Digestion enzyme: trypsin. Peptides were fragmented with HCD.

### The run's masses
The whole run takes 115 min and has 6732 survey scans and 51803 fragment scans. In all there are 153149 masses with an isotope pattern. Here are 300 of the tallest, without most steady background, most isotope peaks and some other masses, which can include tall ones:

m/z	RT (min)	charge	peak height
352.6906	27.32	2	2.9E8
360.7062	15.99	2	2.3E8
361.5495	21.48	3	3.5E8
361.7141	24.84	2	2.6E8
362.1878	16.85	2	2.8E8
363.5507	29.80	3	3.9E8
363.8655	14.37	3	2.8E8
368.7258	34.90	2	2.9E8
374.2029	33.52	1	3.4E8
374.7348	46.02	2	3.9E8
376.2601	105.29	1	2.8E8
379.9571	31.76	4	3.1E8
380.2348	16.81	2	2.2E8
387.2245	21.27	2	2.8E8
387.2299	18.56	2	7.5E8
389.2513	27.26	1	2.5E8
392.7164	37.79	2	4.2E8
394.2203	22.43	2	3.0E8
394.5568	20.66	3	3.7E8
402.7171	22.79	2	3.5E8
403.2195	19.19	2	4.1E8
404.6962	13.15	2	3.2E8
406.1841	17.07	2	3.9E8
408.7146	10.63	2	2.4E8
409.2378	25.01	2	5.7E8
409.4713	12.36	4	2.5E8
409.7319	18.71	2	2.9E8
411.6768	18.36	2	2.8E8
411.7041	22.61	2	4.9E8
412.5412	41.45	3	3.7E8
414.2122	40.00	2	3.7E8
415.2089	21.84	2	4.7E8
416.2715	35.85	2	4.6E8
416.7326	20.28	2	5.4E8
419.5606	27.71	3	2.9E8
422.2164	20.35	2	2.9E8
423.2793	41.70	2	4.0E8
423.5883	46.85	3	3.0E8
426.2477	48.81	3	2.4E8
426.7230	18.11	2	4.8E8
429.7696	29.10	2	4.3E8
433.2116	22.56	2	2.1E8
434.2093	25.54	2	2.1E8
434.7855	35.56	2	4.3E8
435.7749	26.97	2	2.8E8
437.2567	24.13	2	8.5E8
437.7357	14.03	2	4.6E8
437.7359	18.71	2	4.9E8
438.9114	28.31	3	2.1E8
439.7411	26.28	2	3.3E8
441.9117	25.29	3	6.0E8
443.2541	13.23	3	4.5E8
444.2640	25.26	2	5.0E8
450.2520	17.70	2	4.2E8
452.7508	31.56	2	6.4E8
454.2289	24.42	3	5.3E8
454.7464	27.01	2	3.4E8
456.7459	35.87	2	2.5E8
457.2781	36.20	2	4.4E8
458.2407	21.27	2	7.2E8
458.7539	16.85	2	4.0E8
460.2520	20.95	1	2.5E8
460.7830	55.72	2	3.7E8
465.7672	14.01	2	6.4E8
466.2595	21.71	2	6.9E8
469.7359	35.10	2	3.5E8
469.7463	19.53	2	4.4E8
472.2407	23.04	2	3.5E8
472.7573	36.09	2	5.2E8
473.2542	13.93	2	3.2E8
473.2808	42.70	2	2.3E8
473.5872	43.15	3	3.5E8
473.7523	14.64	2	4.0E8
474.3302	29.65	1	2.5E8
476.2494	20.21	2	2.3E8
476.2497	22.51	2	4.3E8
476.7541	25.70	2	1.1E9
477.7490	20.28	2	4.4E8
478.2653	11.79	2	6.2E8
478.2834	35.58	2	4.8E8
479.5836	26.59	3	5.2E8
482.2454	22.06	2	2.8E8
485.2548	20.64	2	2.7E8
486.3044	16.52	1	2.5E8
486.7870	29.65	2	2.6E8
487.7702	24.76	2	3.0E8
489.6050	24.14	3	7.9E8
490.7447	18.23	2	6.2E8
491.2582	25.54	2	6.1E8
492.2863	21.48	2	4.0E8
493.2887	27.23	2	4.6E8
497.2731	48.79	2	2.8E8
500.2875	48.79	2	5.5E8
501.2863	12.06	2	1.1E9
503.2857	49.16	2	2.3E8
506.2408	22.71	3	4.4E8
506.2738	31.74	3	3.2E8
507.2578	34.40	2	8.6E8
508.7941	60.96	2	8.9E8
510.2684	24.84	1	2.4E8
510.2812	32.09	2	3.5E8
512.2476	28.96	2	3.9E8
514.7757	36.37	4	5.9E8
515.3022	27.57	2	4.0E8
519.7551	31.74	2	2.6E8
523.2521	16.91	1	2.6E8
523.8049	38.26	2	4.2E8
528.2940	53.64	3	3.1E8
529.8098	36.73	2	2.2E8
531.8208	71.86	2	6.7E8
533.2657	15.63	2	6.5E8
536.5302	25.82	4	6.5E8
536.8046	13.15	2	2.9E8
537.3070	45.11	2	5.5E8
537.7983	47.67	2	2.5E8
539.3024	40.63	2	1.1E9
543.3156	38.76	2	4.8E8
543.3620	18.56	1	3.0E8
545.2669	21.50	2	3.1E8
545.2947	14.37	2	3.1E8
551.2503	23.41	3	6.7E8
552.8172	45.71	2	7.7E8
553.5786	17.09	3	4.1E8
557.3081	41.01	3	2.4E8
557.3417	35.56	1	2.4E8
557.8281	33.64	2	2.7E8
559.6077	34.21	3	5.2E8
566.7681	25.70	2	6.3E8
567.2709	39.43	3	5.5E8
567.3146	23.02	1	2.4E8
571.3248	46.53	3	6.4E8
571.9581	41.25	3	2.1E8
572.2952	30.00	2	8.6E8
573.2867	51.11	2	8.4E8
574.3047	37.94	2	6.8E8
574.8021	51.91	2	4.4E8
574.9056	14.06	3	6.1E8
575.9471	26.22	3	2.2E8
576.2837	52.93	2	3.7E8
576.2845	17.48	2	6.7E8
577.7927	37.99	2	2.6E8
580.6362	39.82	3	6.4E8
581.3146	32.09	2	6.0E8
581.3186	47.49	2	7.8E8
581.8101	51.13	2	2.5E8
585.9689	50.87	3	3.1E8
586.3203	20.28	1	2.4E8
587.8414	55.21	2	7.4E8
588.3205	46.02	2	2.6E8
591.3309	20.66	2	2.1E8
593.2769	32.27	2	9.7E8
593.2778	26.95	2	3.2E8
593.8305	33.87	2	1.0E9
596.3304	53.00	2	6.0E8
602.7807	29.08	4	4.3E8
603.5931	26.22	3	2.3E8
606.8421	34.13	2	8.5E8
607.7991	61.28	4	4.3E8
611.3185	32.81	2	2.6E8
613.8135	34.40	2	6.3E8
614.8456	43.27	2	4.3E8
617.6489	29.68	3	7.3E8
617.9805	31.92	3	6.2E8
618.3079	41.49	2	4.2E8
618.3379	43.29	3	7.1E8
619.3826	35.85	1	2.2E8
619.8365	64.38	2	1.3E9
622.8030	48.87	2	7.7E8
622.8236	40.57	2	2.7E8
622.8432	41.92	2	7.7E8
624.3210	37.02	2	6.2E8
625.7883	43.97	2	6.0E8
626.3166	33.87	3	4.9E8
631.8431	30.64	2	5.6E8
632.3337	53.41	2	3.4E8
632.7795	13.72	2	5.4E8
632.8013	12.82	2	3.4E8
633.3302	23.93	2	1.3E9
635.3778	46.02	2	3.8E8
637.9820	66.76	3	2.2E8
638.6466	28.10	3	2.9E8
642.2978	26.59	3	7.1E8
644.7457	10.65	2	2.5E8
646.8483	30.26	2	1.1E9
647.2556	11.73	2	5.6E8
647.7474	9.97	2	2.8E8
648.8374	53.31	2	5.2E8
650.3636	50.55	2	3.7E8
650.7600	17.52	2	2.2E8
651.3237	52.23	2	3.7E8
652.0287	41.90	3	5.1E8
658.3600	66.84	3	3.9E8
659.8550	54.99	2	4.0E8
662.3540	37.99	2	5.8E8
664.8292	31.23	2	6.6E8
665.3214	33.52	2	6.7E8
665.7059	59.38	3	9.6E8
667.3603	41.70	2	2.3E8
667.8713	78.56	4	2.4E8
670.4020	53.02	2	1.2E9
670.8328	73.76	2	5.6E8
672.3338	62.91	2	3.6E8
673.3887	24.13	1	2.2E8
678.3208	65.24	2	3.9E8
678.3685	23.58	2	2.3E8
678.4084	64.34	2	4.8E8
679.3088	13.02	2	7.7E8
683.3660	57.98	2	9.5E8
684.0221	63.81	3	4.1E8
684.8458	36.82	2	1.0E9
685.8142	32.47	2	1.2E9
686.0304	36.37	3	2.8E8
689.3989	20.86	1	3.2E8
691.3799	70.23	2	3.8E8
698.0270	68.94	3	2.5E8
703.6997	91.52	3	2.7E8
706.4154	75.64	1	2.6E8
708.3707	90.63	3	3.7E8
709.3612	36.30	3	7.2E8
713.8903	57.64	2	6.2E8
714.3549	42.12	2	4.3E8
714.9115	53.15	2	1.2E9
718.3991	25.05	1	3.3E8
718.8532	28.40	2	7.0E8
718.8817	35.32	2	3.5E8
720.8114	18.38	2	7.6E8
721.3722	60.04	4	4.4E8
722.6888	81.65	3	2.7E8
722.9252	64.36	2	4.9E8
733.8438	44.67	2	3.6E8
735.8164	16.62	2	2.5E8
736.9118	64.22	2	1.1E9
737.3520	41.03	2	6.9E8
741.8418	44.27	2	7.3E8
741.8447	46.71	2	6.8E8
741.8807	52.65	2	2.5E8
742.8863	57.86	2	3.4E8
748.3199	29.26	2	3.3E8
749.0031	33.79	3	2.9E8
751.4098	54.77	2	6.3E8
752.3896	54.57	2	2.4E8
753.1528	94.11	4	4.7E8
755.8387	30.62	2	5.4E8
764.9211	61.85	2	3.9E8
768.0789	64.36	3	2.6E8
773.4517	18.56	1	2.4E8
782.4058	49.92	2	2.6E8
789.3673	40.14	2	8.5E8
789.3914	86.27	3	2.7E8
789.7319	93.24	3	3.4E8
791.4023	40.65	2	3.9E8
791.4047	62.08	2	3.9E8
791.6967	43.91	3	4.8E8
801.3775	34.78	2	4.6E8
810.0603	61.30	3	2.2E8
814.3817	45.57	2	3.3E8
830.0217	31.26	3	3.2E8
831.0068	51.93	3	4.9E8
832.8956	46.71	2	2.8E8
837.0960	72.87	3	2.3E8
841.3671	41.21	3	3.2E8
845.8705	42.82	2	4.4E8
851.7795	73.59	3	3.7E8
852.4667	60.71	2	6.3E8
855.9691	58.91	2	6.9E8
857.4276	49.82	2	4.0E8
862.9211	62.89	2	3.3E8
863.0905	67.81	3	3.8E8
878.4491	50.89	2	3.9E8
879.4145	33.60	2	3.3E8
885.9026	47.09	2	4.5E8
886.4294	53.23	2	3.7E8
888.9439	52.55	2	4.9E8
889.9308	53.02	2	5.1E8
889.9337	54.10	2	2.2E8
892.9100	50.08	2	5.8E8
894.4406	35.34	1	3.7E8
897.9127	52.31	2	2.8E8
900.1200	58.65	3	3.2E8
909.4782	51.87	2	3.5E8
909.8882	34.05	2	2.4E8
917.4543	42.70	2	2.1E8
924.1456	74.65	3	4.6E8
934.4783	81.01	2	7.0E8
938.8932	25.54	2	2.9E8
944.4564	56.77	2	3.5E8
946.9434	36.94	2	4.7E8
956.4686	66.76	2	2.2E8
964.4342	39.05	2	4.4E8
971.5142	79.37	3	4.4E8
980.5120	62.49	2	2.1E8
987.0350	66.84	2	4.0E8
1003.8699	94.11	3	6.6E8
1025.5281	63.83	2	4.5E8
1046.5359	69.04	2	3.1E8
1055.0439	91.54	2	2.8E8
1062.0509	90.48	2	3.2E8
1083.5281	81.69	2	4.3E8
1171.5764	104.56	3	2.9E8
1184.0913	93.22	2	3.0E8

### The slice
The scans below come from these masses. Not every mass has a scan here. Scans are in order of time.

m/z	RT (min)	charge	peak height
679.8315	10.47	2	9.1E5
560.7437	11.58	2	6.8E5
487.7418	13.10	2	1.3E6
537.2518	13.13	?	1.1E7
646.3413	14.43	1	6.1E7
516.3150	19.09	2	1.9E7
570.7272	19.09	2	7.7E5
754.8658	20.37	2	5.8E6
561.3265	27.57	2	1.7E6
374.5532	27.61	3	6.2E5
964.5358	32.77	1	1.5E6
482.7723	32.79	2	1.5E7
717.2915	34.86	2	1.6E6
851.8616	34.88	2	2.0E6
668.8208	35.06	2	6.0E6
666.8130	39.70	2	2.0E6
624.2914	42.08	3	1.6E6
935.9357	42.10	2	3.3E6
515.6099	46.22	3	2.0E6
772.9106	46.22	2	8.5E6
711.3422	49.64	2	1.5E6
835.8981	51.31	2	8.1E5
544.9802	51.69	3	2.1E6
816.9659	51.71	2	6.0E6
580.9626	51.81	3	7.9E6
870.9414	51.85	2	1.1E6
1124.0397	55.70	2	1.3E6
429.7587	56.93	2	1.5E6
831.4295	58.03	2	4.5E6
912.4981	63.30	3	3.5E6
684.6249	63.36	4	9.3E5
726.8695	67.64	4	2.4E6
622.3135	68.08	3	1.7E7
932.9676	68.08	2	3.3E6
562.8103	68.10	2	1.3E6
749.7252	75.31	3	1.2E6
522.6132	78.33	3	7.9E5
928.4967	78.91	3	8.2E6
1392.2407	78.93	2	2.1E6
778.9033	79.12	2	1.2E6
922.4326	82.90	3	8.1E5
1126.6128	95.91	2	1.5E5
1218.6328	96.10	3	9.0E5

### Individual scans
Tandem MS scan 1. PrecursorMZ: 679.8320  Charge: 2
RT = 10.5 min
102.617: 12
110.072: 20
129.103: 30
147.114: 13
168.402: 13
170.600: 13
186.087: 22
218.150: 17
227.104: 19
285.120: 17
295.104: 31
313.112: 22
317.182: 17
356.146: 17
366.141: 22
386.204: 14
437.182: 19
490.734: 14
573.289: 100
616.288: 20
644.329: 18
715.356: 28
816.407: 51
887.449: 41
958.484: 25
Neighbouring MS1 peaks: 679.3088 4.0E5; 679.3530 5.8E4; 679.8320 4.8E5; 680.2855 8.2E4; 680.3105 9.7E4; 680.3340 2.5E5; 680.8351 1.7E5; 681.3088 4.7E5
Candidates:
  ANGSAAATAAPEEAK, 99%
Assignments: y1-H2O = 129.10, y1 = 147.11, b2 = 186.09, y2 = 218.15, int. PE = 227.10, b4-NH3 = 313.11, int. PEE = 356.15, y5 = 573.29, y6 = 644.33, y7 = 715.36, y8 = 816.41, y9 = 887.45, y10 = 958.48

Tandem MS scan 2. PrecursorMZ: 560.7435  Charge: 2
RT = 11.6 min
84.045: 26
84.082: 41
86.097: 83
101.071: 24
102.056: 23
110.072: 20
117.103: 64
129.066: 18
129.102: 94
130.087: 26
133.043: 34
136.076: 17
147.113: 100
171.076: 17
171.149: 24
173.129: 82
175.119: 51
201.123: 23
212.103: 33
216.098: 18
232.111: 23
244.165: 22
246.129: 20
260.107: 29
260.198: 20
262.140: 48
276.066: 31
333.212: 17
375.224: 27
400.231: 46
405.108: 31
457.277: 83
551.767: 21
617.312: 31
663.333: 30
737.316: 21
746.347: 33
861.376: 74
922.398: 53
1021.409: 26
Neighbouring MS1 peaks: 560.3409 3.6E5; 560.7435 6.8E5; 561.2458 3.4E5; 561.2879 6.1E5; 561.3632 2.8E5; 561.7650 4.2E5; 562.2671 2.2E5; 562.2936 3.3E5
Candidates:
  VC[Carbamidomethyl]DEC[Carbamidomethyl]PNVK, 99%
Assignments: Imm-E-H2O = 84.05, Imm-K-NH3 = 84.08, Imm-E = 102.06, y1-H2O = 129.10, y1-NH3 = 130.09, Imm-C(cam) = 133.04, y1 = 147.11, a2 = 232.11, b2 = 260.11, int. C[Carbamidomethyl]DE = 405.11, y4 = 457.28, y5 = 617.31, y6 = 746.35, y7 = 861.38, y8 = 1021.41

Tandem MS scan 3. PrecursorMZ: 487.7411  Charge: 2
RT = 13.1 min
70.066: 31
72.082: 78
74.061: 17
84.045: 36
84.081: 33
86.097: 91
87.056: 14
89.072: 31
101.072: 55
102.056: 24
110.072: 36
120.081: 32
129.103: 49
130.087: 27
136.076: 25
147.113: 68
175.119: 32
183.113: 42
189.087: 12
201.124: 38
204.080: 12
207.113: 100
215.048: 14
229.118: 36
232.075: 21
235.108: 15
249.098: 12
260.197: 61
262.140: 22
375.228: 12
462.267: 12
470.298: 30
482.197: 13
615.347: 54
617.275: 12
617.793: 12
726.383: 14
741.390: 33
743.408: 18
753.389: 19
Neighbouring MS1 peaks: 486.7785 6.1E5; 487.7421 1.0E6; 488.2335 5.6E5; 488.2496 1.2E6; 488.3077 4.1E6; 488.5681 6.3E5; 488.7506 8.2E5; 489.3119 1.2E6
Candidates:
  AC[Carbamidomethyl]QPELTR, 90%
Assignments: Imm-P = 70.07, Imm-T = 74.06, Imm-E-H2O = 84.05, Imm-L/I = 86.10, Imm-Q = 101.07, Imm-E = 102.06, y1 = 175.12, a2 = 204.08, b2 = 232.08, y5 = 615.35, y6-NH3 = 726.38, y6 = 743.41

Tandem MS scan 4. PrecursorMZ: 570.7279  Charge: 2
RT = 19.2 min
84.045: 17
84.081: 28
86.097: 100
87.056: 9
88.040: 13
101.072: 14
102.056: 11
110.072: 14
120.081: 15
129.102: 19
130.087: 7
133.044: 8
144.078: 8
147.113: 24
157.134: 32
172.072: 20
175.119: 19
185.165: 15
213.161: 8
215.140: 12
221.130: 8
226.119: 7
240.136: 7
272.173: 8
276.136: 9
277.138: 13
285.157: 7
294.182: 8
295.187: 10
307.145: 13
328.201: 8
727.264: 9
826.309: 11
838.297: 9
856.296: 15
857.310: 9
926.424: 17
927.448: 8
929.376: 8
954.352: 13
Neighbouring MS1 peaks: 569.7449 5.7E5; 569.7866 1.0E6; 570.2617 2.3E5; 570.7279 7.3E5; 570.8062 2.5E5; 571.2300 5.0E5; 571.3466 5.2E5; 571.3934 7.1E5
Candidates:
  NGIEC[Carbamidomethyl]EMC[Carbamidomethyl]K, 99%
Assignments: Imm-E-H2O = 84.05, Imm-K-NH3 = 84.08, Imm-L/I = 86.10, a1 = 87.06, Imm-E = 102.06, y1-H2O = 129.10, y1-NH3 = 130.09, Imm-C(cam) = 133.04, a2 = 144.08, y1 = 147.11, b2 = 172.07, b3 = 285.16, y2 = 307.15, y5 = 727.26, y6-H2O = 838.30, y6 = 856.30

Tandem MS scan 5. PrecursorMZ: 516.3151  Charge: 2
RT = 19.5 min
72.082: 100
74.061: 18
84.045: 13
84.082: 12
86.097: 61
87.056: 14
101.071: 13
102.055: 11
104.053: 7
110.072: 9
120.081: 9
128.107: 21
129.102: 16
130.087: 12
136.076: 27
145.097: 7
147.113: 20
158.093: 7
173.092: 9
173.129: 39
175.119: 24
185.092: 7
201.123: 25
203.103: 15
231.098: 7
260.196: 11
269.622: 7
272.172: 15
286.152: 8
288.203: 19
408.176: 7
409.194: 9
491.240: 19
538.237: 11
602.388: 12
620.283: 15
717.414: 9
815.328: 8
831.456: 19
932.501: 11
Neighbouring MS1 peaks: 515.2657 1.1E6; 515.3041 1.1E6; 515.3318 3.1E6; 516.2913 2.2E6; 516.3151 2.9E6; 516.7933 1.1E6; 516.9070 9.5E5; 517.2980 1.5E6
Candidates: no reliable match

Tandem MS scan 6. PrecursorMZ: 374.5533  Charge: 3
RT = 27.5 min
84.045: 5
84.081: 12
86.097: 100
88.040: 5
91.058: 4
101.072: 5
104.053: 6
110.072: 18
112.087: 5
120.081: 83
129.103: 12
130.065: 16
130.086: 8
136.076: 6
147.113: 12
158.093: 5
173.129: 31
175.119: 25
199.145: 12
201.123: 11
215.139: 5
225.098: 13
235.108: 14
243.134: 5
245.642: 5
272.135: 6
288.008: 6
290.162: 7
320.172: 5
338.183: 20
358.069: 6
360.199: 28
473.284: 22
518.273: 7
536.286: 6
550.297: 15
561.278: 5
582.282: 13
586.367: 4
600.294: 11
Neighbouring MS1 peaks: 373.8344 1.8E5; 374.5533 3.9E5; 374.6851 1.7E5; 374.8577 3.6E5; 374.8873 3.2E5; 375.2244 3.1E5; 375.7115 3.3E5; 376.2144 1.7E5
Candidates:
  HSIPTLLANR, 99%
Assignments: Imm-L/I = 86.10, Imm-H = 110.07, Imm-R-NH3 = 112.09, y1-NH3 = 158.09, int. SI-CO = 173.13, y1 = 175.12, int. SI = 201.12, int. TL = 215.14, b2 = 225.10, y2-NH3 = 272.14, b3-H2O = 320.17, b3 = 338.18, y3 = 360.20, y4 = 473.28, b5-H2O = 518.27, b5 = 536.29, y5 = 586.37

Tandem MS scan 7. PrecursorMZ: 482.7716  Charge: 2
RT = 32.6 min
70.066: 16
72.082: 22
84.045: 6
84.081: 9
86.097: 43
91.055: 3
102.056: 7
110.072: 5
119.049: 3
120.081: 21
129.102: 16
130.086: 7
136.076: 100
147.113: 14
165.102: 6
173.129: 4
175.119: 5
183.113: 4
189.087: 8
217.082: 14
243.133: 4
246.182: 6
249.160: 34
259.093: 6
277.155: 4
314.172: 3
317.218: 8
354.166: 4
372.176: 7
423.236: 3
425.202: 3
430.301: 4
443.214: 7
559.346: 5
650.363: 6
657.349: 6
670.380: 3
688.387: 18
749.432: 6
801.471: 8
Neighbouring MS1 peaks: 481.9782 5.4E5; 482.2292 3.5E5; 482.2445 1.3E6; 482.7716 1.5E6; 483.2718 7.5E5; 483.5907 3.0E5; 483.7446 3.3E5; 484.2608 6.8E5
Candidates:
  YLEEIAVK, 99%
Assignments: Imm-V = 72.08, Imm-E-H2O = 84.05, Imm-K-NH3 = 84.08, Imm-L/I = 86.10, Imm-E = 102.06, y1-H2O = 129.10, y1-NH3 = 130.09, Imm-Y = 136.08, y1 = 147.11, int. LE = 243.13, y2 = 246.18, a2 = 249.16, int. EE = 259.09, b2 = 277.16, int. EIA = 314.17, y3 = 317.22, int. LEE-H2O = 354.17, int. LEE = 372.18, y4 = 430.30, int. EEIA = 443.21, y5 = 559.35, y6-H2O = 670.38, y6 = 688.39, y7 = 801.47

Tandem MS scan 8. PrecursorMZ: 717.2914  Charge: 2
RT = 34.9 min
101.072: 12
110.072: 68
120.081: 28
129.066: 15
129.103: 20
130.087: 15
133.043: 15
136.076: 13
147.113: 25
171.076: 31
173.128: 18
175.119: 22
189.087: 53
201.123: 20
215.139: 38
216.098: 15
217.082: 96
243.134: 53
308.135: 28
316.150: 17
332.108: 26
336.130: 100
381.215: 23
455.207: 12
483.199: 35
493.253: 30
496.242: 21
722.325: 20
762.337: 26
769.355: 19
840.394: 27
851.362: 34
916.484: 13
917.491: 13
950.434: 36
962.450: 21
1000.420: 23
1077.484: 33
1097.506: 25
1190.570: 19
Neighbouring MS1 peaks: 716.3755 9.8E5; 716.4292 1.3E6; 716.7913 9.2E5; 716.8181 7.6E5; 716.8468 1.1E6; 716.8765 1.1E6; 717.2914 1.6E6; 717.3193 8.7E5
Candidates: no reliable match

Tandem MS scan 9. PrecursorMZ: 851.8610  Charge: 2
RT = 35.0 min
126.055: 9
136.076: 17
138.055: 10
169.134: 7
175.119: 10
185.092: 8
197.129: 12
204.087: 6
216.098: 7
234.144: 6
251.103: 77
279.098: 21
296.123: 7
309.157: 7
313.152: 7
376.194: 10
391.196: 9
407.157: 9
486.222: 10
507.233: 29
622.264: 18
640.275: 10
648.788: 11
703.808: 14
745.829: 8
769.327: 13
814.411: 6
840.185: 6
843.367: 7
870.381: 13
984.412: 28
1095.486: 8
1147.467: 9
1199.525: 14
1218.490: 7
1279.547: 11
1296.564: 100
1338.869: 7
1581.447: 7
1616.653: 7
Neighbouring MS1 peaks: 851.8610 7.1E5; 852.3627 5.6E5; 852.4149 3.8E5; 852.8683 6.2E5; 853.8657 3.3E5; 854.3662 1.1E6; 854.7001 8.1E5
Candidates:
  DYQPSQNTFDMNSR, 99%
Assignments: Imm-Y = 136.08, y1 = 175.12, int. PS = 185.09, int. SQ = 216.10, a2 = 251.10, b2 = 279.10, int. QPS = 313.15, y3 = 376.19, b3 = 407.16, y4 = 507.23, y5 = 622.26, y11-NH3²⁺ = 640.28, y11²⁺ = 648.79, y12-H2O²⁺ = 703.81, y6 = 769.33, y7 = 870.38, y8 = 984.41, y10 = 1199.53, y11-NH3 = 1279.55, y11 = 1296.56

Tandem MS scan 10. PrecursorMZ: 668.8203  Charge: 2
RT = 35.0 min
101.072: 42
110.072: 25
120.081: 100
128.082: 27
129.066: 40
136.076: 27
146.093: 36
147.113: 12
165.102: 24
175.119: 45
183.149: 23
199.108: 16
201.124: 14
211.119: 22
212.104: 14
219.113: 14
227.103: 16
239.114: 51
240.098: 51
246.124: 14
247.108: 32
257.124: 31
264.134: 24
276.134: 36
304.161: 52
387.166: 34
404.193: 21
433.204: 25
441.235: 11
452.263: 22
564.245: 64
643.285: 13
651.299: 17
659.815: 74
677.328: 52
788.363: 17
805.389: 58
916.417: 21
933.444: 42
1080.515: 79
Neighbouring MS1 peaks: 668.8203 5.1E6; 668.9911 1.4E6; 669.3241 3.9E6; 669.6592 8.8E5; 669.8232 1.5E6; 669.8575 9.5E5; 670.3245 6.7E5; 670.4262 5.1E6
Candidates:
  QQFQQIMEER, 99%
Assignments: a1 = 101.07, Imm-F = 120.08, y1 = 175.12, b2-H2O = 239.11, b2-NH3 = 240.10, b2 = 257.12, int. QF = 276.13, y2 = 304.16, b3-NH3 = 387.17, b3 = 404.19, y3 = 433.20, y4 = 564.25, b5-NH3 = 643.29, parent-H2O²⁺ = 659.82, y5 = 677.33, y6-NH3 = 788.36, y6 = 805.39, y7-NH3 = 916.42, y7 = 933.44, y8 = 1080.52

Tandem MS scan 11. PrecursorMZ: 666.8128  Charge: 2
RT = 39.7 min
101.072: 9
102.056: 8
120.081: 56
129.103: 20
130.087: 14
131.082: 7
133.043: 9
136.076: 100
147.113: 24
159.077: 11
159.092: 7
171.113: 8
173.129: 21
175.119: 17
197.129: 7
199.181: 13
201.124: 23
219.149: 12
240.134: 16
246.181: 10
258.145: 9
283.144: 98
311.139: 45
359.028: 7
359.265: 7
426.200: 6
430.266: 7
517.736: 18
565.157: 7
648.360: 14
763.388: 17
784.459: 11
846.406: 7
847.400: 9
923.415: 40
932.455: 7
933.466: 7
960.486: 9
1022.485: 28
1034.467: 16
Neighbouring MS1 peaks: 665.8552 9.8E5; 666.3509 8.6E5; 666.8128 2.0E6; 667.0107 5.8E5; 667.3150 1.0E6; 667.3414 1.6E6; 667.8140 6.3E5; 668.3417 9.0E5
Candidates:
  YFVC[Carbamidomethyl]DSSDLVK, 99%
Assignments: Imm-F = 120.08, y1-H2O = 129.10, y1-NH3 = 130.09, Imm-C(cam) = 133.04, Imm-Y = 136.08, y1 = 147.11, y2 = 246.18, a2 = 283.14, b2 = 311.14, y3 = 359.27, y6 = 648.36, y7 = 763.39, y8 = 923.42, y9 = 1022.49

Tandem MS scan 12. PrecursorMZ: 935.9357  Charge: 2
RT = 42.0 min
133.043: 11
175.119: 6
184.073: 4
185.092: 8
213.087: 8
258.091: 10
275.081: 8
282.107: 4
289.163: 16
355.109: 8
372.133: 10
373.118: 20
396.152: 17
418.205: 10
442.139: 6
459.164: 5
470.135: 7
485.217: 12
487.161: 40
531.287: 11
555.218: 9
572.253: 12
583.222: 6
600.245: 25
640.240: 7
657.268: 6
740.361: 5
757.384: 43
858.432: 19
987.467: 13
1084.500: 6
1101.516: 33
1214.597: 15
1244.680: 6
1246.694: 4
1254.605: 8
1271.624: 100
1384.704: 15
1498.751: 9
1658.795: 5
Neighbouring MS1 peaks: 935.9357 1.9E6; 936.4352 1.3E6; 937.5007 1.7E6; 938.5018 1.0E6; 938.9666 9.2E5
Candidates:
  DPC[Carbamidomethyl]NIGLNETPEIENR, 99%
Assignments: Imm-C(cam) = 133.04, y1 = 175.12, a2 = 185.09, b2 = 213.09, int. PC[Carbamidomethyl] = 258.09, int. C[Carbamidomethyl]N = 275.08, y2 = 289.16, b3-H2O = 355.11, int. PC[Carbamidomethyl]N = 372.13, b3 = 373.12, y3 = 418.21, a4 = 459.16, b4-NH3 = 470.14, int. PC[Carbamidomethyl]NI = 485.22, b4 = 487.16, y4 = 531.29, a5 = 572.25, b5-NH3 = 583.22, b5 = 600.25, b6-NH3 = 640.24, b6 = 657.27, y6-NH3 = 740.36, y6 = 757.38, y7 = 858.43, y8 = 987.47, y9-NH3 = 1084.50, y9 = 1101.52, y10 = 1214.60, y11-NH3 = 1254.61, y11 = 1271.62, y12 = 1384.70, y13 = 1498.75, y14 = 1658.80

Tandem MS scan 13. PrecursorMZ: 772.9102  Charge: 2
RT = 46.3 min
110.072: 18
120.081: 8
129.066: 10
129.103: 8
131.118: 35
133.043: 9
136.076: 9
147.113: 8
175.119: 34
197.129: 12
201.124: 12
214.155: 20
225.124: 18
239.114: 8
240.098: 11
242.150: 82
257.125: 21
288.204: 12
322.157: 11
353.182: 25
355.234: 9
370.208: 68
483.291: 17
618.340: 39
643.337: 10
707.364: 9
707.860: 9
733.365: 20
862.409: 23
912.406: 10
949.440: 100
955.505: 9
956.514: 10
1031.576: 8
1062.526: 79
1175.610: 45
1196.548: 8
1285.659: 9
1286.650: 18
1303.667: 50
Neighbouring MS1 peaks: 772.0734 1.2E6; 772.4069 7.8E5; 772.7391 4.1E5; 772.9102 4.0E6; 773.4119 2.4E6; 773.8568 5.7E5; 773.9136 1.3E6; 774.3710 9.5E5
Candidates:
  IQQLLSEDC[Carbamidomethyl]AVLR, 99%
Assignments: Imm-C(cam) = 133.04, y1 = 175.12, int. LS = 201.12, a2 = 214.16, b2-NH3 = 225.12, b2 = 242.15, int. QQ = 257.13, y2 = 288.20, b3-NH3 = 353.18, int. QLL = 355.23, b3 = 370.21, b4 = 483.29, y5 = 618.34, y11-H2O²⁺ = 643.34, y12-H2O²⁺ = 707.36, y12-NH3²⁺ = 707.86, y6 = 733.37, y7 = 862.41, y8 = 949.44, y9 = 1062.53, y10 = 1175.61, y11-H2O = 1285.66, y11-NH3 = 1286.65, y11 = 1303.67

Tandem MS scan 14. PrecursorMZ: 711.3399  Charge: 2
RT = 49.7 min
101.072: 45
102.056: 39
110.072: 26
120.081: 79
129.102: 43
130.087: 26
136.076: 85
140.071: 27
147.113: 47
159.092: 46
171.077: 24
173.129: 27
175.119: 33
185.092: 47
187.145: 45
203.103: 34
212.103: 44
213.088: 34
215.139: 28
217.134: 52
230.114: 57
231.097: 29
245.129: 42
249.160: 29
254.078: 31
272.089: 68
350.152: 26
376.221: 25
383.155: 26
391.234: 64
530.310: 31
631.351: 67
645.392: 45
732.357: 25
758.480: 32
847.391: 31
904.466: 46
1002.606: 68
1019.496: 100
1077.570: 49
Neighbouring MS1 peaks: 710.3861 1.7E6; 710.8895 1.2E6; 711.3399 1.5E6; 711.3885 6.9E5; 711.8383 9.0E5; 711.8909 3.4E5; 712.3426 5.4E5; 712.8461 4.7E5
Candidates:
  DSSIDC[Carbamidomethyl]LTANLGR, 90%
Assignments: y1 = 175.12, b3-H2O = 272.09, y5 = 530.31, y6 = 631.35, y8 = 904.47, y9 = 1019.50
Probable co-eluting peptide: ETSTPFIGVITQK/2 at m/z 710.89, with y1 = 147.11, b2 = 231.10, y3 = 376.22, y6 = 645.39, y7 = 758.48, y9 = 1002.61

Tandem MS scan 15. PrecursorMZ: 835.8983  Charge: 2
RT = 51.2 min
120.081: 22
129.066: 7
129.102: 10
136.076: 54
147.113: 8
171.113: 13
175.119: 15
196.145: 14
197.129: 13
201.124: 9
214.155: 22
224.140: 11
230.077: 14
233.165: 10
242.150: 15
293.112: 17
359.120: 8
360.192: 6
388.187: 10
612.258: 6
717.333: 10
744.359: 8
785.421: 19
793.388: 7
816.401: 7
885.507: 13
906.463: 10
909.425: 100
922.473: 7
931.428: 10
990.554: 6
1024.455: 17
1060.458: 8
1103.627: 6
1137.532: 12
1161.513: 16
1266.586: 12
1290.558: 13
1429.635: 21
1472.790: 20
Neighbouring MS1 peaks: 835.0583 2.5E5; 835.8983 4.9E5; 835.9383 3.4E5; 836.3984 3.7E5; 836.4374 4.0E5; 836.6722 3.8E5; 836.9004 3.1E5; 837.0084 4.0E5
Candidates:
  QLYELDPSLNC[Carbamidomethyl]YR, 99%
Assignments: Imm-Y = 136.08, y1 = 175.12, int. SL = 201.12, a2 = 214.16, b2-H2O = 224.14, b2 = 242.15, int. YE = 293.11, b3-NH3 = 388.19, y4 = 612.26, b6-H2O = 744.36, y7 = 909.43, y8 = 1024.46, y9 = 1137.53, y10 = 1266.59, y11 = 1429.64
Probable co-eluting peptide: DNEFM[Oxidation]TADNYETEDVEEFHR/3 at m/z 836.34, with b2 = 230.08, b3 = 359.12, y5 = 717.33, y6 = 816.40, y7 = 931.43, y9 = 1161.51, y10 = 1290.56

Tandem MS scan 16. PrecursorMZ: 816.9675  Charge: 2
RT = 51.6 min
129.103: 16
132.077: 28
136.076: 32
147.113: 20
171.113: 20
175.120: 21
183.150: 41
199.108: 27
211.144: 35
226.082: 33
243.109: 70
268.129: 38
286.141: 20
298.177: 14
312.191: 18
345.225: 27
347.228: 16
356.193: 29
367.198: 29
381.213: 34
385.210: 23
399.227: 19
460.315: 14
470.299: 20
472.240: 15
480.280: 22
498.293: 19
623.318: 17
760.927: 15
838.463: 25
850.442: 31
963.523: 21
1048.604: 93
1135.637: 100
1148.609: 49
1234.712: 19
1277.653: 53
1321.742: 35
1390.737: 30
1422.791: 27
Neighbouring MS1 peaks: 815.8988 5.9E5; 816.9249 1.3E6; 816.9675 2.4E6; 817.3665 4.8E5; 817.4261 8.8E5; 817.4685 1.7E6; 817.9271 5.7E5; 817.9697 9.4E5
Candidates:
  LPTSVSPISYQLTVK, 99%
Assignments: y1-H2O = 129.10, Imm-Y = 136.08, y1 = 147.11, int. PT-CO = 171.11, a2 = 183.15, int. PT = 199.11, b2 = 211.14, int. PTS-H2O = 268.13, int. PTS = 286.14, int. SPI = 298.18, b3 = 312.19, y3 = 347.23, b4-H2O = 381.21, int. PTSV = 385.21, b4 = 399.23, y4 = 460.32, a5 = 470.30, int. PTSVS = 472.24, b5-H2O = 480.28, b5 = 498.29, y7 = 838.46, y9 = 1048.60, y10 = 1135.64, y11 = 1234.71, y12 = 1321.74, y13 = 1422.79
Probable co-eluting peptide: NQLEGQINLYDAVR/2 at m/z 816.92, with y1 = 175.12, b2 = 243.11, y3 = 345.23, b3 = 356.19, y5 = 623.32, y7 = 850.44, y8 = 963.52, y10 = 1148.61, y11 = 1277.65, y12 = 1390.74

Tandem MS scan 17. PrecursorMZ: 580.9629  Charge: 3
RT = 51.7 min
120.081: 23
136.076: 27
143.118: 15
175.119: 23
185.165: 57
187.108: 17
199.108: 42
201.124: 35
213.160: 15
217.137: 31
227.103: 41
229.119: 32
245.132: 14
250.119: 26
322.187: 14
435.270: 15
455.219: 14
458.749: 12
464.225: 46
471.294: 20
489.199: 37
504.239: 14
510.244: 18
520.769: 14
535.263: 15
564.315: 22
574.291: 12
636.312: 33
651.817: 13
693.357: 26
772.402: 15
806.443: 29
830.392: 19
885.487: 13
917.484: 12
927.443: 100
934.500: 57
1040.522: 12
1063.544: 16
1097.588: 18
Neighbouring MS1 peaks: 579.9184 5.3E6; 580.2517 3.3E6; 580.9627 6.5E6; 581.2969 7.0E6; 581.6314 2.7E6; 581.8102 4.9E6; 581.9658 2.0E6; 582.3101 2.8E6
Candidates:
  VIPEFDLPGHTSSWR, 99%
Assignments: Imm-F = 120.08, y1 = 175.12, a2 = 185.17, b2 = 213.16, y8-H2O²⁺ = 455.22, y8²⁺ = 464.23, int. PEFD = 489.20, y13³⁺ = 510.24, y9²⁺ = 520.77, y4 = 535.26, y5 = 636.31, y11²⁺ = 651.82, y7 = 830.39, y8 = 927.44, y9 = 1040.52
Probable co-eluting peptide: VEQLEEIFR/2 at m/z 581.81, with b2 = 229.12, y2 = 322.19, y3 = 435.27, y4 = 564.32, y5 = 693.36, y6 = 806.44, y7 = 934.50, y8 = 1063.54

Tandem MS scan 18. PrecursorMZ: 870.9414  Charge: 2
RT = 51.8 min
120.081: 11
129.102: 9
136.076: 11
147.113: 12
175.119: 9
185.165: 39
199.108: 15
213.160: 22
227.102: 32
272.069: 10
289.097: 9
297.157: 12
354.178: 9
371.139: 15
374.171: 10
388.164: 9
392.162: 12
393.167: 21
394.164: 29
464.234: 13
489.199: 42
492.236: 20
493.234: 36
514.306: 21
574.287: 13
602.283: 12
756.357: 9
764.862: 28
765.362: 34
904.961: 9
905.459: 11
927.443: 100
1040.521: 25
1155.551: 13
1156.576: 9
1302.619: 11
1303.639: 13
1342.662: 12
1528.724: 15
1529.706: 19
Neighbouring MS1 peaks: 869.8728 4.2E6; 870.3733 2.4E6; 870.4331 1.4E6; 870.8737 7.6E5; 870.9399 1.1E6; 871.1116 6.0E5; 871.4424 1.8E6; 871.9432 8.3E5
The same neutral mass as scan 17, at another charge and at about the same time. Recurring here: scan 17's b2, y1, y8 and y9.
Candidates:
  VIPEFDLPGHTSSWR, 90%
Assignments: Imm-F = 120.08, y1 = 175.12, a2 = 185.17, b2 = 213.16, int. PEF = 374.17, int. PEFD = 489.20, int. PEFDL = 602.28, y13²⁺ = 764.86, y13²⁺ iso1 = 765.36, y8 = 927.44, y9 = 1040.52, y10 = 1155.55, y11 = 1302.62, y13 = 1528.72

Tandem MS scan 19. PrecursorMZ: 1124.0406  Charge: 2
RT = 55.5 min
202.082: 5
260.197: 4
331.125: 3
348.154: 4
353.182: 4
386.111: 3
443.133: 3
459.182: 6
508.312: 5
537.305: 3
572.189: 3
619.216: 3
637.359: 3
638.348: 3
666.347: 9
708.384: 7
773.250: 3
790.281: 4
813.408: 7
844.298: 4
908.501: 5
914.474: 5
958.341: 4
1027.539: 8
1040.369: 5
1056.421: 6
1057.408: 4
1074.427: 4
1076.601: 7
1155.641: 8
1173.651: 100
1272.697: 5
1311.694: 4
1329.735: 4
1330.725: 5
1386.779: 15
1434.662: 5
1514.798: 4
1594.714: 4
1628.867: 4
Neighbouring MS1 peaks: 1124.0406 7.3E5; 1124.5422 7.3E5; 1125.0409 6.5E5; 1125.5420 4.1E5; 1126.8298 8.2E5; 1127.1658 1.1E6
Candidates:
  NSEQC[Carbamidomethyl]NGAGGVPPASLAEFTLK, 99%
Assignments: b2 = 202.08, y2 = 260.20, b3 = 331.13, int. AEF = 348.15, int. PPAS = 353.18, b4 = 459.18, y4 = 508.31, int. PPASLA = 537.31, b5 = 619.22, y5 = 637.36, y6 = 708.38, b7-NH3 = 773.25, b7 = 790.28, b8-NH3 = 844.30, y8 = 908.50, b10-NH3 = 958.34, b11-H2O = 1056.42, b11-NH3 = 1057.41, b11 = 1074.43, y10 = 1076.60, y11-H2O = 1155.64, y11 = 1173.65, y12 = 1272.70, y13 = 1329.74, y14 = 1386.78, y16 = 1514.80, y17 = 1628.87

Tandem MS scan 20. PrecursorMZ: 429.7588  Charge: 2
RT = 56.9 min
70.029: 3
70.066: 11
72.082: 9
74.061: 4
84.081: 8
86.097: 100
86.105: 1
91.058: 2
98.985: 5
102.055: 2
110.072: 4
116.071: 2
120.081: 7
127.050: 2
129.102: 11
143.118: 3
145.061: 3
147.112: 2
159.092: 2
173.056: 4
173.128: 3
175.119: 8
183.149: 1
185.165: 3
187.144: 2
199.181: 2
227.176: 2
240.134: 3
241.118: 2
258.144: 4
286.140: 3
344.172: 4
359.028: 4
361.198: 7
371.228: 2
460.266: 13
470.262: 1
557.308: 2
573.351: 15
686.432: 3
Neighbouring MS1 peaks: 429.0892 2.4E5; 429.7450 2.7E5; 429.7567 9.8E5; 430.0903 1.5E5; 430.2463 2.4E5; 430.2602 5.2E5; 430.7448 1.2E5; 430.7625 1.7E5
Candidates: none found

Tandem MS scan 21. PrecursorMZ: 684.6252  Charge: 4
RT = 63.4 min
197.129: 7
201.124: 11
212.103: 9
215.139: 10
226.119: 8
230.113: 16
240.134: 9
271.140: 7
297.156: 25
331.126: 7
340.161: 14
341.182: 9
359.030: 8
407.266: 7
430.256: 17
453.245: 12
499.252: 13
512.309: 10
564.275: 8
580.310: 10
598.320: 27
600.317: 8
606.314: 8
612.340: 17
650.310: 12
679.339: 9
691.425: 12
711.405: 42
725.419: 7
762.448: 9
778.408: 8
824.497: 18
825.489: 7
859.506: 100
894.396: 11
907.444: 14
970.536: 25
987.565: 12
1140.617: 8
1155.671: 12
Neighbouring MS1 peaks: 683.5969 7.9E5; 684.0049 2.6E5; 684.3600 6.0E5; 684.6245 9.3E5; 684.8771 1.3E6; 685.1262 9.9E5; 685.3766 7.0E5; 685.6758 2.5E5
Candidates:
  VPAATSAIITNDGVGVNPAQPAGNIFLK, 90%
Assignments: b2 = 197.13, int. NP = 212.10, int. IT = 215.14, int. QP = 226.12, int. PAA = 240.13, int. GVN = 271.14, int. PAQ = 297.16, int. TND = 331.13, int. PAGN = 340.16, int. PAAT = 341.18, y3 = 407.27, y8²⁺ = 430.26, int. PAGNI = 453.25, int. PAATSA = 499.25, b7-H2O = 580.31, b7 = 598.32, int. PAGNIF = 600.32, b8 = 711.41, y7 = 762.45, b9 = 824.50, y8 = 859.51, y9-NH3 = 970.54, y9 = 987.57

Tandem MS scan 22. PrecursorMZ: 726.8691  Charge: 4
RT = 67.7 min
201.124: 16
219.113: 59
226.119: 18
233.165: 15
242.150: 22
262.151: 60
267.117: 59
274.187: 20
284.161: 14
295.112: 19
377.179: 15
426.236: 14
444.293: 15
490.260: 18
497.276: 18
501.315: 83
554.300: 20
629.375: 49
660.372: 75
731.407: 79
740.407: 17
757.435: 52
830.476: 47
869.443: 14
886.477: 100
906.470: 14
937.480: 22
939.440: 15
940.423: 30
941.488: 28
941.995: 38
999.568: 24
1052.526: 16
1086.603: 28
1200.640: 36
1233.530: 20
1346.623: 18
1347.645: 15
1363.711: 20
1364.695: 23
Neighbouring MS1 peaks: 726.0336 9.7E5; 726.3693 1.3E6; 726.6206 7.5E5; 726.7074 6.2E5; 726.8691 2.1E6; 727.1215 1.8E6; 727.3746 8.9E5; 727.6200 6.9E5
Candidates:
  GAPVSAAASSGGSDALQLYNSIEQQGGIVR as its M+1 isotope, 90%
Assignments: b3 = 226.12, y2 = 274.19, int. PVS = 284.16, int. PVSAA = 426.24, y4 = 444.29, int. PVSAAA = 497.28, y5 = 501.32, b7 = 554.30, y6 = 629.38, y7-NH3 = 740.41, y7 = 757.44, y8-NH3 = 869.44, y8 = 886.48, y9 = 999.57, y10 = 1086.60, y11 = 1200.64, y12 = 1363.71

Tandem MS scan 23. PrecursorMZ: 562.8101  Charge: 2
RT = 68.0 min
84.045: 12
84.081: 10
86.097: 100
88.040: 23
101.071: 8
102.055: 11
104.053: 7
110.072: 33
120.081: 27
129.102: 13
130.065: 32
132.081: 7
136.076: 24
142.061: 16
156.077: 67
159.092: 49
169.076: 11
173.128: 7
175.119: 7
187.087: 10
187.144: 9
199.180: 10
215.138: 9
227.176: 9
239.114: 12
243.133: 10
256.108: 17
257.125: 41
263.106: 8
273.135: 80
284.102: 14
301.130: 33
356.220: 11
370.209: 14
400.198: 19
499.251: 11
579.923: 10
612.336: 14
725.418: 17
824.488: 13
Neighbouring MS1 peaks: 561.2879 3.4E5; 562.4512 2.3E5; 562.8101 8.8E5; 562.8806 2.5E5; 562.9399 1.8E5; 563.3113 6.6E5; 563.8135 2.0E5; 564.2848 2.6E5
Candidates:
  NWVLLELTH, 99%
Assignments: Imm-E-H2O = 84.05, Imm-L/I = 86.10, Imm-E = 102.06, Imm-H = 110.07, y1 = 156.08, Imm-W = 159.09, int. LT-CO = 187.14, int. LL-CO = 199.18, int. LT = 215.14, int. LL = 227.18, y2-H2O = 239.11, int. LE = 243.13, y2 = 257.13, a2 = 273.14, b2-NH3 = 284.10, b2 = 301.13, int. LLE = 356.22, y3 = 370.21, b3 = 400.20, y4 = 499.25, y5 = 612.34, y6 = 725.42, y7 = 824.49

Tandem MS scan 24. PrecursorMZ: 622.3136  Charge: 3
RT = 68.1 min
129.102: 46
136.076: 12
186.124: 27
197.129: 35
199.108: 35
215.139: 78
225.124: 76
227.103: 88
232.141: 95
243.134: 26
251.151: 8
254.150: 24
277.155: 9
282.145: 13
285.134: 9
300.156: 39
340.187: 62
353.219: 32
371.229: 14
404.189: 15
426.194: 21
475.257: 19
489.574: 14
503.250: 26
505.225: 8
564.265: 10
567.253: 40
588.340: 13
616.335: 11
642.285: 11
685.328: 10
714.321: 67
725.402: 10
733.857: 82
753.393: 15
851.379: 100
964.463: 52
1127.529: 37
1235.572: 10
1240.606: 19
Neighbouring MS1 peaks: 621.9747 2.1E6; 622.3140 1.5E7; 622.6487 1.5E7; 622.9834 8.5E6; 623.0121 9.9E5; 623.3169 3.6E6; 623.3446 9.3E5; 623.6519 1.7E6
Candidates:
  ELGVPELYLHFYGDGR, 99%
Assignments: Imm-Y = 136.08, int. VP = 197.13, int. PE-CO = 199.11, a2 = 215.14, b2-H2O = 225.12, int. PE = 227.10, y2 = 232.14, b2 = 243.13, int. LH = 251.15, int. GVP = 254.15, int. LY = 277.16, b3-H2O = 282.15, int. HF = 285.13, b3 = 300.16, int. PEL = 340.19, y4 = 404.19, y7²⁺ = 426.19, int. PELY = 503.25, y9²⁺ = 564.27, y5 = 567.25, int. PELYL = 616.34, y11²⁺ = 685.33, y6 = 714.32, y12²⁺ = 733.86, int. PELYLH = 753.39, y7 = 851.38, y8 = 964.46, y9 = 1127.53, y10 = 1240.61

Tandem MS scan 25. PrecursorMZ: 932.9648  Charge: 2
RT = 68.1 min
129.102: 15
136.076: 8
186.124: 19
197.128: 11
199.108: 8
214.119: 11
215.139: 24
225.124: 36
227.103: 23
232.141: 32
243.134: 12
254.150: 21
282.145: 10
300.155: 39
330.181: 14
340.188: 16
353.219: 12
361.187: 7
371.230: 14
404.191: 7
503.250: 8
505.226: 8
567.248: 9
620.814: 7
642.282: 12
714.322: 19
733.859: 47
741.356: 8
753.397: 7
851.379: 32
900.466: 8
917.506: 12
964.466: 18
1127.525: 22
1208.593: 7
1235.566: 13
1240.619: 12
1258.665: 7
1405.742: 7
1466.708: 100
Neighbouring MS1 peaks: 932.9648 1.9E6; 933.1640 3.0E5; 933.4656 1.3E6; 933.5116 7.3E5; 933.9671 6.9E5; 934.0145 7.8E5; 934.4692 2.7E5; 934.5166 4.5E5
Same neutral mass as scan 24, in a different charge state and at about the same time. The peaks in common include that scan's y4, y5, y6, y7, y8, y9, y10 and y12²⁺.
Candidates:
  ELGVPELYLHFYGDGR, 99%
Assignments: Imm-Y = 136.08, int. VP = 197.13, int. PE-CO = 199.11, a2 = 215.14, b2-H2O = 225.12, int. PE = 227.10, y2 = 232.14, b2 = 243.13, int. GVP = 254.15, b3-H2O = 282.15, b3 = 300.16, int. PEL = 340.19, y4 = 404.19, int. PELY = 503.25, y5 = 567.25, y10²⁺ = 620.81, y6 = 714.32, y12²⁺ = 733.86, int. PELYLH = 753.40, y7 = 851.38, y8 = 964.47, y9 = 1127.53, y10 = 1240.62, y12 = 1466.71

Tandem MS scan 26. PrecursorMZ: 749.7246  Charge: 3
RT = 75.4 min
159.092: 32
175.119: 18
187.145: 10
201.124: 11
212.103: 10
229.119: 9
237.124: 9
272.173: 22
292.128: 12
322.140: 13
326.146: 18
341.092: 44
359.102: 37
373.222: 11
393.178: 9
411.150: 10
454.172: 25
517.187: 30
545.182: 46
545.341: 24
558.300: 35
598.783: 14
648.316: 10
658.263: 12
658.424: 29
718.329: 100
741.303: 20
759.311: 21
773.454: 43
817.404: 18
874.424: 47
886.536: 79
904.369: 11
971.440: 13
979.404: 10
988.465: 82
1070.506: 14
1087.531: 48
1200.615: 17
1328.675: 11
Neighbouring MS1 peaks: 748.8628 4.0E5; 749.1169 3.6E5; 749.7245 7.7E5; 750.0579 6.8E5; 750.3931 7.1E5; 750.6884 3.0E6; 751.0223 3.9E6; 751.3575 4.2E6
Candidates:
  EETSFVETPNNILDLSIAVR, 90%
Assignments: y1 = 175.12, y5 = 545.34, y6 = 658.42, y7 = 773.45, y8 = 886.54

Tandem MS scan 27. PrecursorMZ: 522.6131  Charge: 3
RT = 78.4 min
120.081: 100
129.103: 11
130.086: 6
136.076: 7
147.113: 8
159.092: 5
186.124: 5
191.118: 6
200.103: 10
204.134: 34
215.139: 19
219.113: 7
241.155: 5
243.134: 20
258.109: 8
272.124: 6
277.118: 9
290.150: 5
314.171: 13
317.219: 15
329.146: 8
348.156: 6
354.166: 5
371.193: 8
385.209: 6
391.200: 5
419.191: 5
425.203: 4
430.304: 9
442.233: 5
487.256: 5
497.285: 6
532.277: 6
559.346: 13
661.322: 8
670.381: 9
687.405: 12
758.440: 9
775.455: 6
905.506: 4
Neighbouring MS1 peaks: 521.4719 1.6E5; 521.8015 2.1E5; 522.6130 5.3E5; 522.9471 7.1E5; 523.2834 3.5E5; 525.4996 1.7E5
Candidates:
  LEAAFEFAQELIGK, 99%
Assignments: Imm-F = 120.08, y1-H2O = 129.10, y1-NH3 = 130.09, y1 = 147.11, y2-H2O = 186.12, int. AF-CO = 191.12, int. AQ = 200.10, y2 = 204.13, a2 = 215.14, int. AF = 219.11, b2 = 243.13, int. QE = 258.11, int. EAA = 272.12, int. FE = 277.12, int. AAF = 290.15, b3 = 314.17, y3 = 317.22, int. AQE = 329.15, int. AFE = 348.16, int. QEL = 371.19, b4 = 385.21, int. EAAF = 419.19, y4 = 430.30, int. AQEL = 442.23, b5 = 532.28, y5 = 559.35, b6 = 661.32, y6-NH3 = 670.38, y6 = 687.41, y7 = 758.44, y8 = 905.51

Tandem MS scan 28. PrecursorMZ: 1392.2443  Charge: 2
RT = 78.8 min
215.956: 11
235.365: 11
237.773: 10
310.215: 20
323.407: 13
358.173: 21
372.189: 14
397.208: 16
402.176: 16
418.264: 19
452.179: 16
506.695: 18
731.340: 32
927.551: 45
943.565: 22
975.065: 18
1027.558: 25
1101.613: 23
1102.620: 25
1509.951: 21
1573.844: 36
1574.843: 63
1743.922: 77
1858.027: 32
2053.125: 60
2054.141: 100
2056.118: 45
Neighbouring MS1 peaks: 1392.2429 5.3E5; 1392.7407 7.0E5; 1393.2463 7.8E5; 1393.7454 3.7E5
Candidates:
  LSNGVEMPVIGLGTWQSSPAEVITAVK, 90%
Assignments: int. SNGV = 358.17, b4 = 372.19, int. PAEV = 397.21, int. WQS = 402.18, y4 = 418.26, b7 = 731.34, y9 = 927.55, y11 = 1101.61, y11 iso1 = 1102.62, y15 = 1573.84, y15 iso1 = 1574.84, y17 = 1743.92, y20 = 2053.13, y20 iso1 = 2054.14

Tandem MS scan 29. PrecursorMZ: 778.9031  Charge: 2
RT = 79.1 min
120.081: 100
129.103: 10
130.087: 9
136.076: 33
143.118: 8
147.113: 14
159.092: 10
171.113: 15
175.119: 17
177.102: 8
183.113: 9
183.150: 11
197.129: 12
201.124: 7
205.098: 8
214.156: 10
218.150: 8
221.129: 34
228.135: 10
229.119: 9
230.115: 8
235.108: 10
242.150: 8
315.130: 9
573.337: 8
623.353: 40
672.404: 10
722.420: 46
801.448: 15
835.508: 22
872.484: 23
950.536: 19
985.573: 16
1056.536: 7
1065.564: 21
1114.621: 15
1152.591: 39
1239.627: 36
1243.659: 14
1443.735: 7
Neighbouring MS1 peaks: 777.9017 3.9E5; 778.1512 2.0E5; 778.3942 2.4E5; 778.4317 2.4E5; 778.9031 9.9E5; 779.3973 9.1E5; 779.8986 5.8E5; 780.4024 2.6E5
Candidates:
  LGFSSDDIVSTLFR, 99%
Assignments: Imm-F = 120.08, a2 = 143.12, b2 = 171.11, y1 = 175.12, int. GF-CO = 177.10, int. DI-CO = 201.12, int. GF = 205.10, int. DI = 229.12, int. FS = 235.11, y5 = 623.35, y6 = 722.42, y7 = 835.51, y8 = 950.54, y9 = 1065.56, y10 = 1152.59, y11 = 1239.63, y13 = 1443.74

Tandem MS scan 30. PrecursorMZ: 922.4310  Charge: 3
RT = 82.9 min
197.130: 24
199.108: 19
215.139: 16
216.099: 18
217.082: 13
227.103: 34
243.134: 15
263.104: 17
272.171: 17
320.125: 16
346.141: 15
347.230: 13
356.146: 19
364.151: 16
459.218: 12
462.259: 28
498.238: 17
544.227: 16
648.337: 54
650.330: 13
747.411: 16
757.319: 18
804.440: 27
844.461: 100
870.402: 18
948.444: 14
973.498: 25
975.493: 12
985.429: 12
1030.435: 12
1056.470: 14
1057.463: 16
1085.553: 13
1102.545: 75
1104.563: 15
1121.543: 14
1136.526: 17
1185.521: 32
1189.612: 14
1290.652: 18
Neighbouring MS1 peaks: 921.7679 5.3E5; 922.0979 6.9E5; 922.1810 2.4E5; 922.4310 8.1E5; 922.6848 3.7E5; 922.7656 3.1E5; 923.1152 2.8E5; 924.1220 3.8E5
Candidates:
  GPMQEVDLDAEFDTLEEPVWDTVK as its M+2 isotope, 99%
Assignments: int. PV = 197.13, int. EP-CO = 199.11, int. TL = 215.14, int. DT = 217.08, int. EP = 227.10, int. LE = 243.13, int. FD = 263.10, int. FDT-H2O = 346.14, y3 = 347.23, int. EEP = 356.15, int. FDT = 364.15, y4 = 462.26, int. PVWD = 498.24, y5 = 648.34, y11-NH3²⁺ = 650.33, y6 = 747.41, b7 = 757.32, y7 = 844.46, b8 = 870.40, y8 = 973.50, b9 = 985.43, b10 = 1056.47, y9 = 1102.55, b11 = 1185.52

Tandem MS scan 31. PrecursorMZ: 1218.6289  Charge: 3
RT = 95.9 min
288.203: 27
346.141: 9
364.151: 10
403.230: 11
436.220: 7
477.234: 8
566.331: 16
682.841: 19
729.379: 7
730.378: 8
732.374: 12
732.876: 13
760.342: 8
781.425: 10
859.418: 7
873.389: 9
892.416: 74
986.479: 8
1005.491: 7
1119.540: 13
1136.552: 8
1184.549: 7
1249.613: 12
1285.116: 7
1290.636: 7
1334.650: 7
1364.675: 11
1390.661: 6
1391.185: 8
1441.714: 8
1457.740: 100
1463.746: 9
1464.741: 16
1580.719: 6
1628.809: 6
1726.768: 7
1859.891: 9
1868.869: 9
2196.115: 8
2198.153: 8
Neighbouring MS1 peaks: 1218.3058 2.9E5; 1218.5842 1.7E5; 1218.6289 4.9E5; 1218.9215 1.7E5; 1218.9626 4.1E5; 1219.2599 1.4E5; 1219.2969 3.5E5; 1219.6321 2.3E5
Candidates:
  DTFLKPDFTALDVIAFGSSGIPAGINIPNYDDIR as its M+1 isotope, 90%
Assignments: y2 = 288.20, b3-H2O = 346.14, b3 = 364.15, y3 = 403.23, b4 = 477.23, int. PAGINI = 566.33, b12²⁺ = 682.84, y13²⁺ = 729.38, b13²⁺ = 732.37, b13²⁺ iso1 = 732.88, y7 = 892.42, y8 = 1005.49, y9 = 1119.54, b10 = 1136.55, b12 = 1364.68, y13 = 1457.74, b13 = 1463.75, b13 iso1 = 1464.74, b21 = 2196.12

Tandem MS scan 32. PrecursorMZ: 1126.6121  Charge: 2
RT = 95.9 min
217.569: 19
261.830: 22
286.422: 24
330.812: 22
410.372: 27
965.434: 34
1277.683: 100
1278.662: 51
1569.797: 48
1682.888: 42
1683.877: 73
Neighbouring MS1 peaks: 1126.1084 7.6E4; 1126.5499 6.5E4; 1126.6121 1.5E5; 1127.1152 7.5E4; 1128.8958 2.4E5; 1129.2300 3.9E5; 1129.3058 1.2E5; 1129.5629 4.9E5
Candidates:
  VPTTGIIEYPFDLEQIIFR as its M+1 isotope, 60%
  something unlisted, 40%
Assignments: y10 = 1277.68, y12 = 1569.80, y13 = 1682.89, y13 iso1 = 1683.88

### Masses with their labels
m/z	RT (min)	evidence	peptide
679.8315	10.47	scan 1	ANGSAAATAAPEEAK
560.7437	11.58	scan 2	VC[Carbamidomethyl]DEC[Carbamidomethyl]PNVK
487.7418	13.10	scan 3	AC[Carbamidomethyl]QPELTR
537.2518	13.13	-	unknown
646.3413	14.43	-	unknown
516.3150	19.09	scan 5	unknown
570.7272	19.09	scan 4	NGIEC[Carbamidomethyl]EMC[Carbamidomethyl]K
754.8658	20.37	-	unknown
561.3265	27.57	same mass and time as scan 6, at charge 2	HSIPTLLANR
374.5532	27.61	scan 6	HSIPTLLANR
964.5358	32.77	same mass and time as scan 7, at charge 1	YLEEIAVK
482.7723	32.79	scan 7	YLEEIAVK
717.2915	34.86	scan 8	unknown
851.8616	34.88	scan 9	DYQPSQNTFDMNSR
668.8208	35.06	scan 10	QQFQQIMEER
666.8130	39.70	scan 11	YFVC[Carbamidomethyl]DSSDLVK
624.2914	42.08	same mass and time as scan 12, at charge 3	DPC[Carbamidomethyl]NIGLNETPEIENR
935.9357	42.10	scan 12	DPC[Carbamidomethyl]NIGLNETPEIENR
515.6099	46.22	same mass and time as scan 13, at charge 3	IQQLLSEDC[Carbamidomethyl]AVLR
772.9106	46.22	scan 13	IQQLLSEDC[Carbamidomethyl]AVLR
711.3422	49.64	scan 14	DSSIDC[Carbamidomethyl]LTANLGR
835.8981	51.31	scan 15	QLYELDPSLNC[Carbamidomethyl]YR
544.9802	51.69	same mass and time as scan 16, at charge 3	LPTSVSPISYQLTVK
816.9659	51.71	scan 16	LPTSVSPISYQLTVK
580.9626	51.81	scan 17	VIPEFDLPGHTSSWR
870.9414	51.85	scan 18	VIPEFDLPGHTSSWR
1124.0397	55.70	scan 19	NSEQC[Carbamidomethyl]NGAGGVPPASLAEFTLK
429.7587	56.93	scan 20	unknown
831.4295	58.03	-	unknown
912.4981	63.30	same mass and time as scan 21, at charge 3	VPAATSAIITNDGVGVNPAQPAGNIFLK
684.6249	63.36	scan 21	VPAATSAIITNDGVGVNPAQPAGNIFLK
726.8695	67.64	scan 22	GAPVSAAASSGGSDALQLYNSIEQQGGIVR as its M+1 isotope
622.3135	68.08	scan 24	ELGVPELYLHFYGDGR
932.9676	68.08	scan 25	ELGVPELYLHFYGDGR
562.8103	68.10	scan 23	NWVLLELTH
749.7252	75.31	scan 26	EETSFVETPNNILDLSIAVR
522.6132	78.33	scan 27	LEAAFEFAQELIGK
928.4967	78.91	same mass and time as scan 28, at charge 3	LSNGVEMPVIGLGTWQSSPAEVITAVK
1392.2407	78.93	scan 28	LSNGVEMPVIGLGTWQSSPAEVITAVK
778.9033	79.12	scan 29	LGFSSDDIVSTLFR
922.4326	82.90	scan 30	GPMQEVDLDAEFDTLEEPVWDTVK as its M+2 isotope
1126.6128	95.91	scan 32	VPTTGIIEYPFDLEQIIFR as its M+1 isotope (uncertain)
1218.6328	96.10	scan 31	DTFLKPDFTALDVIAFGSSGIPAGINIPNYDDIR as its M+1 isotope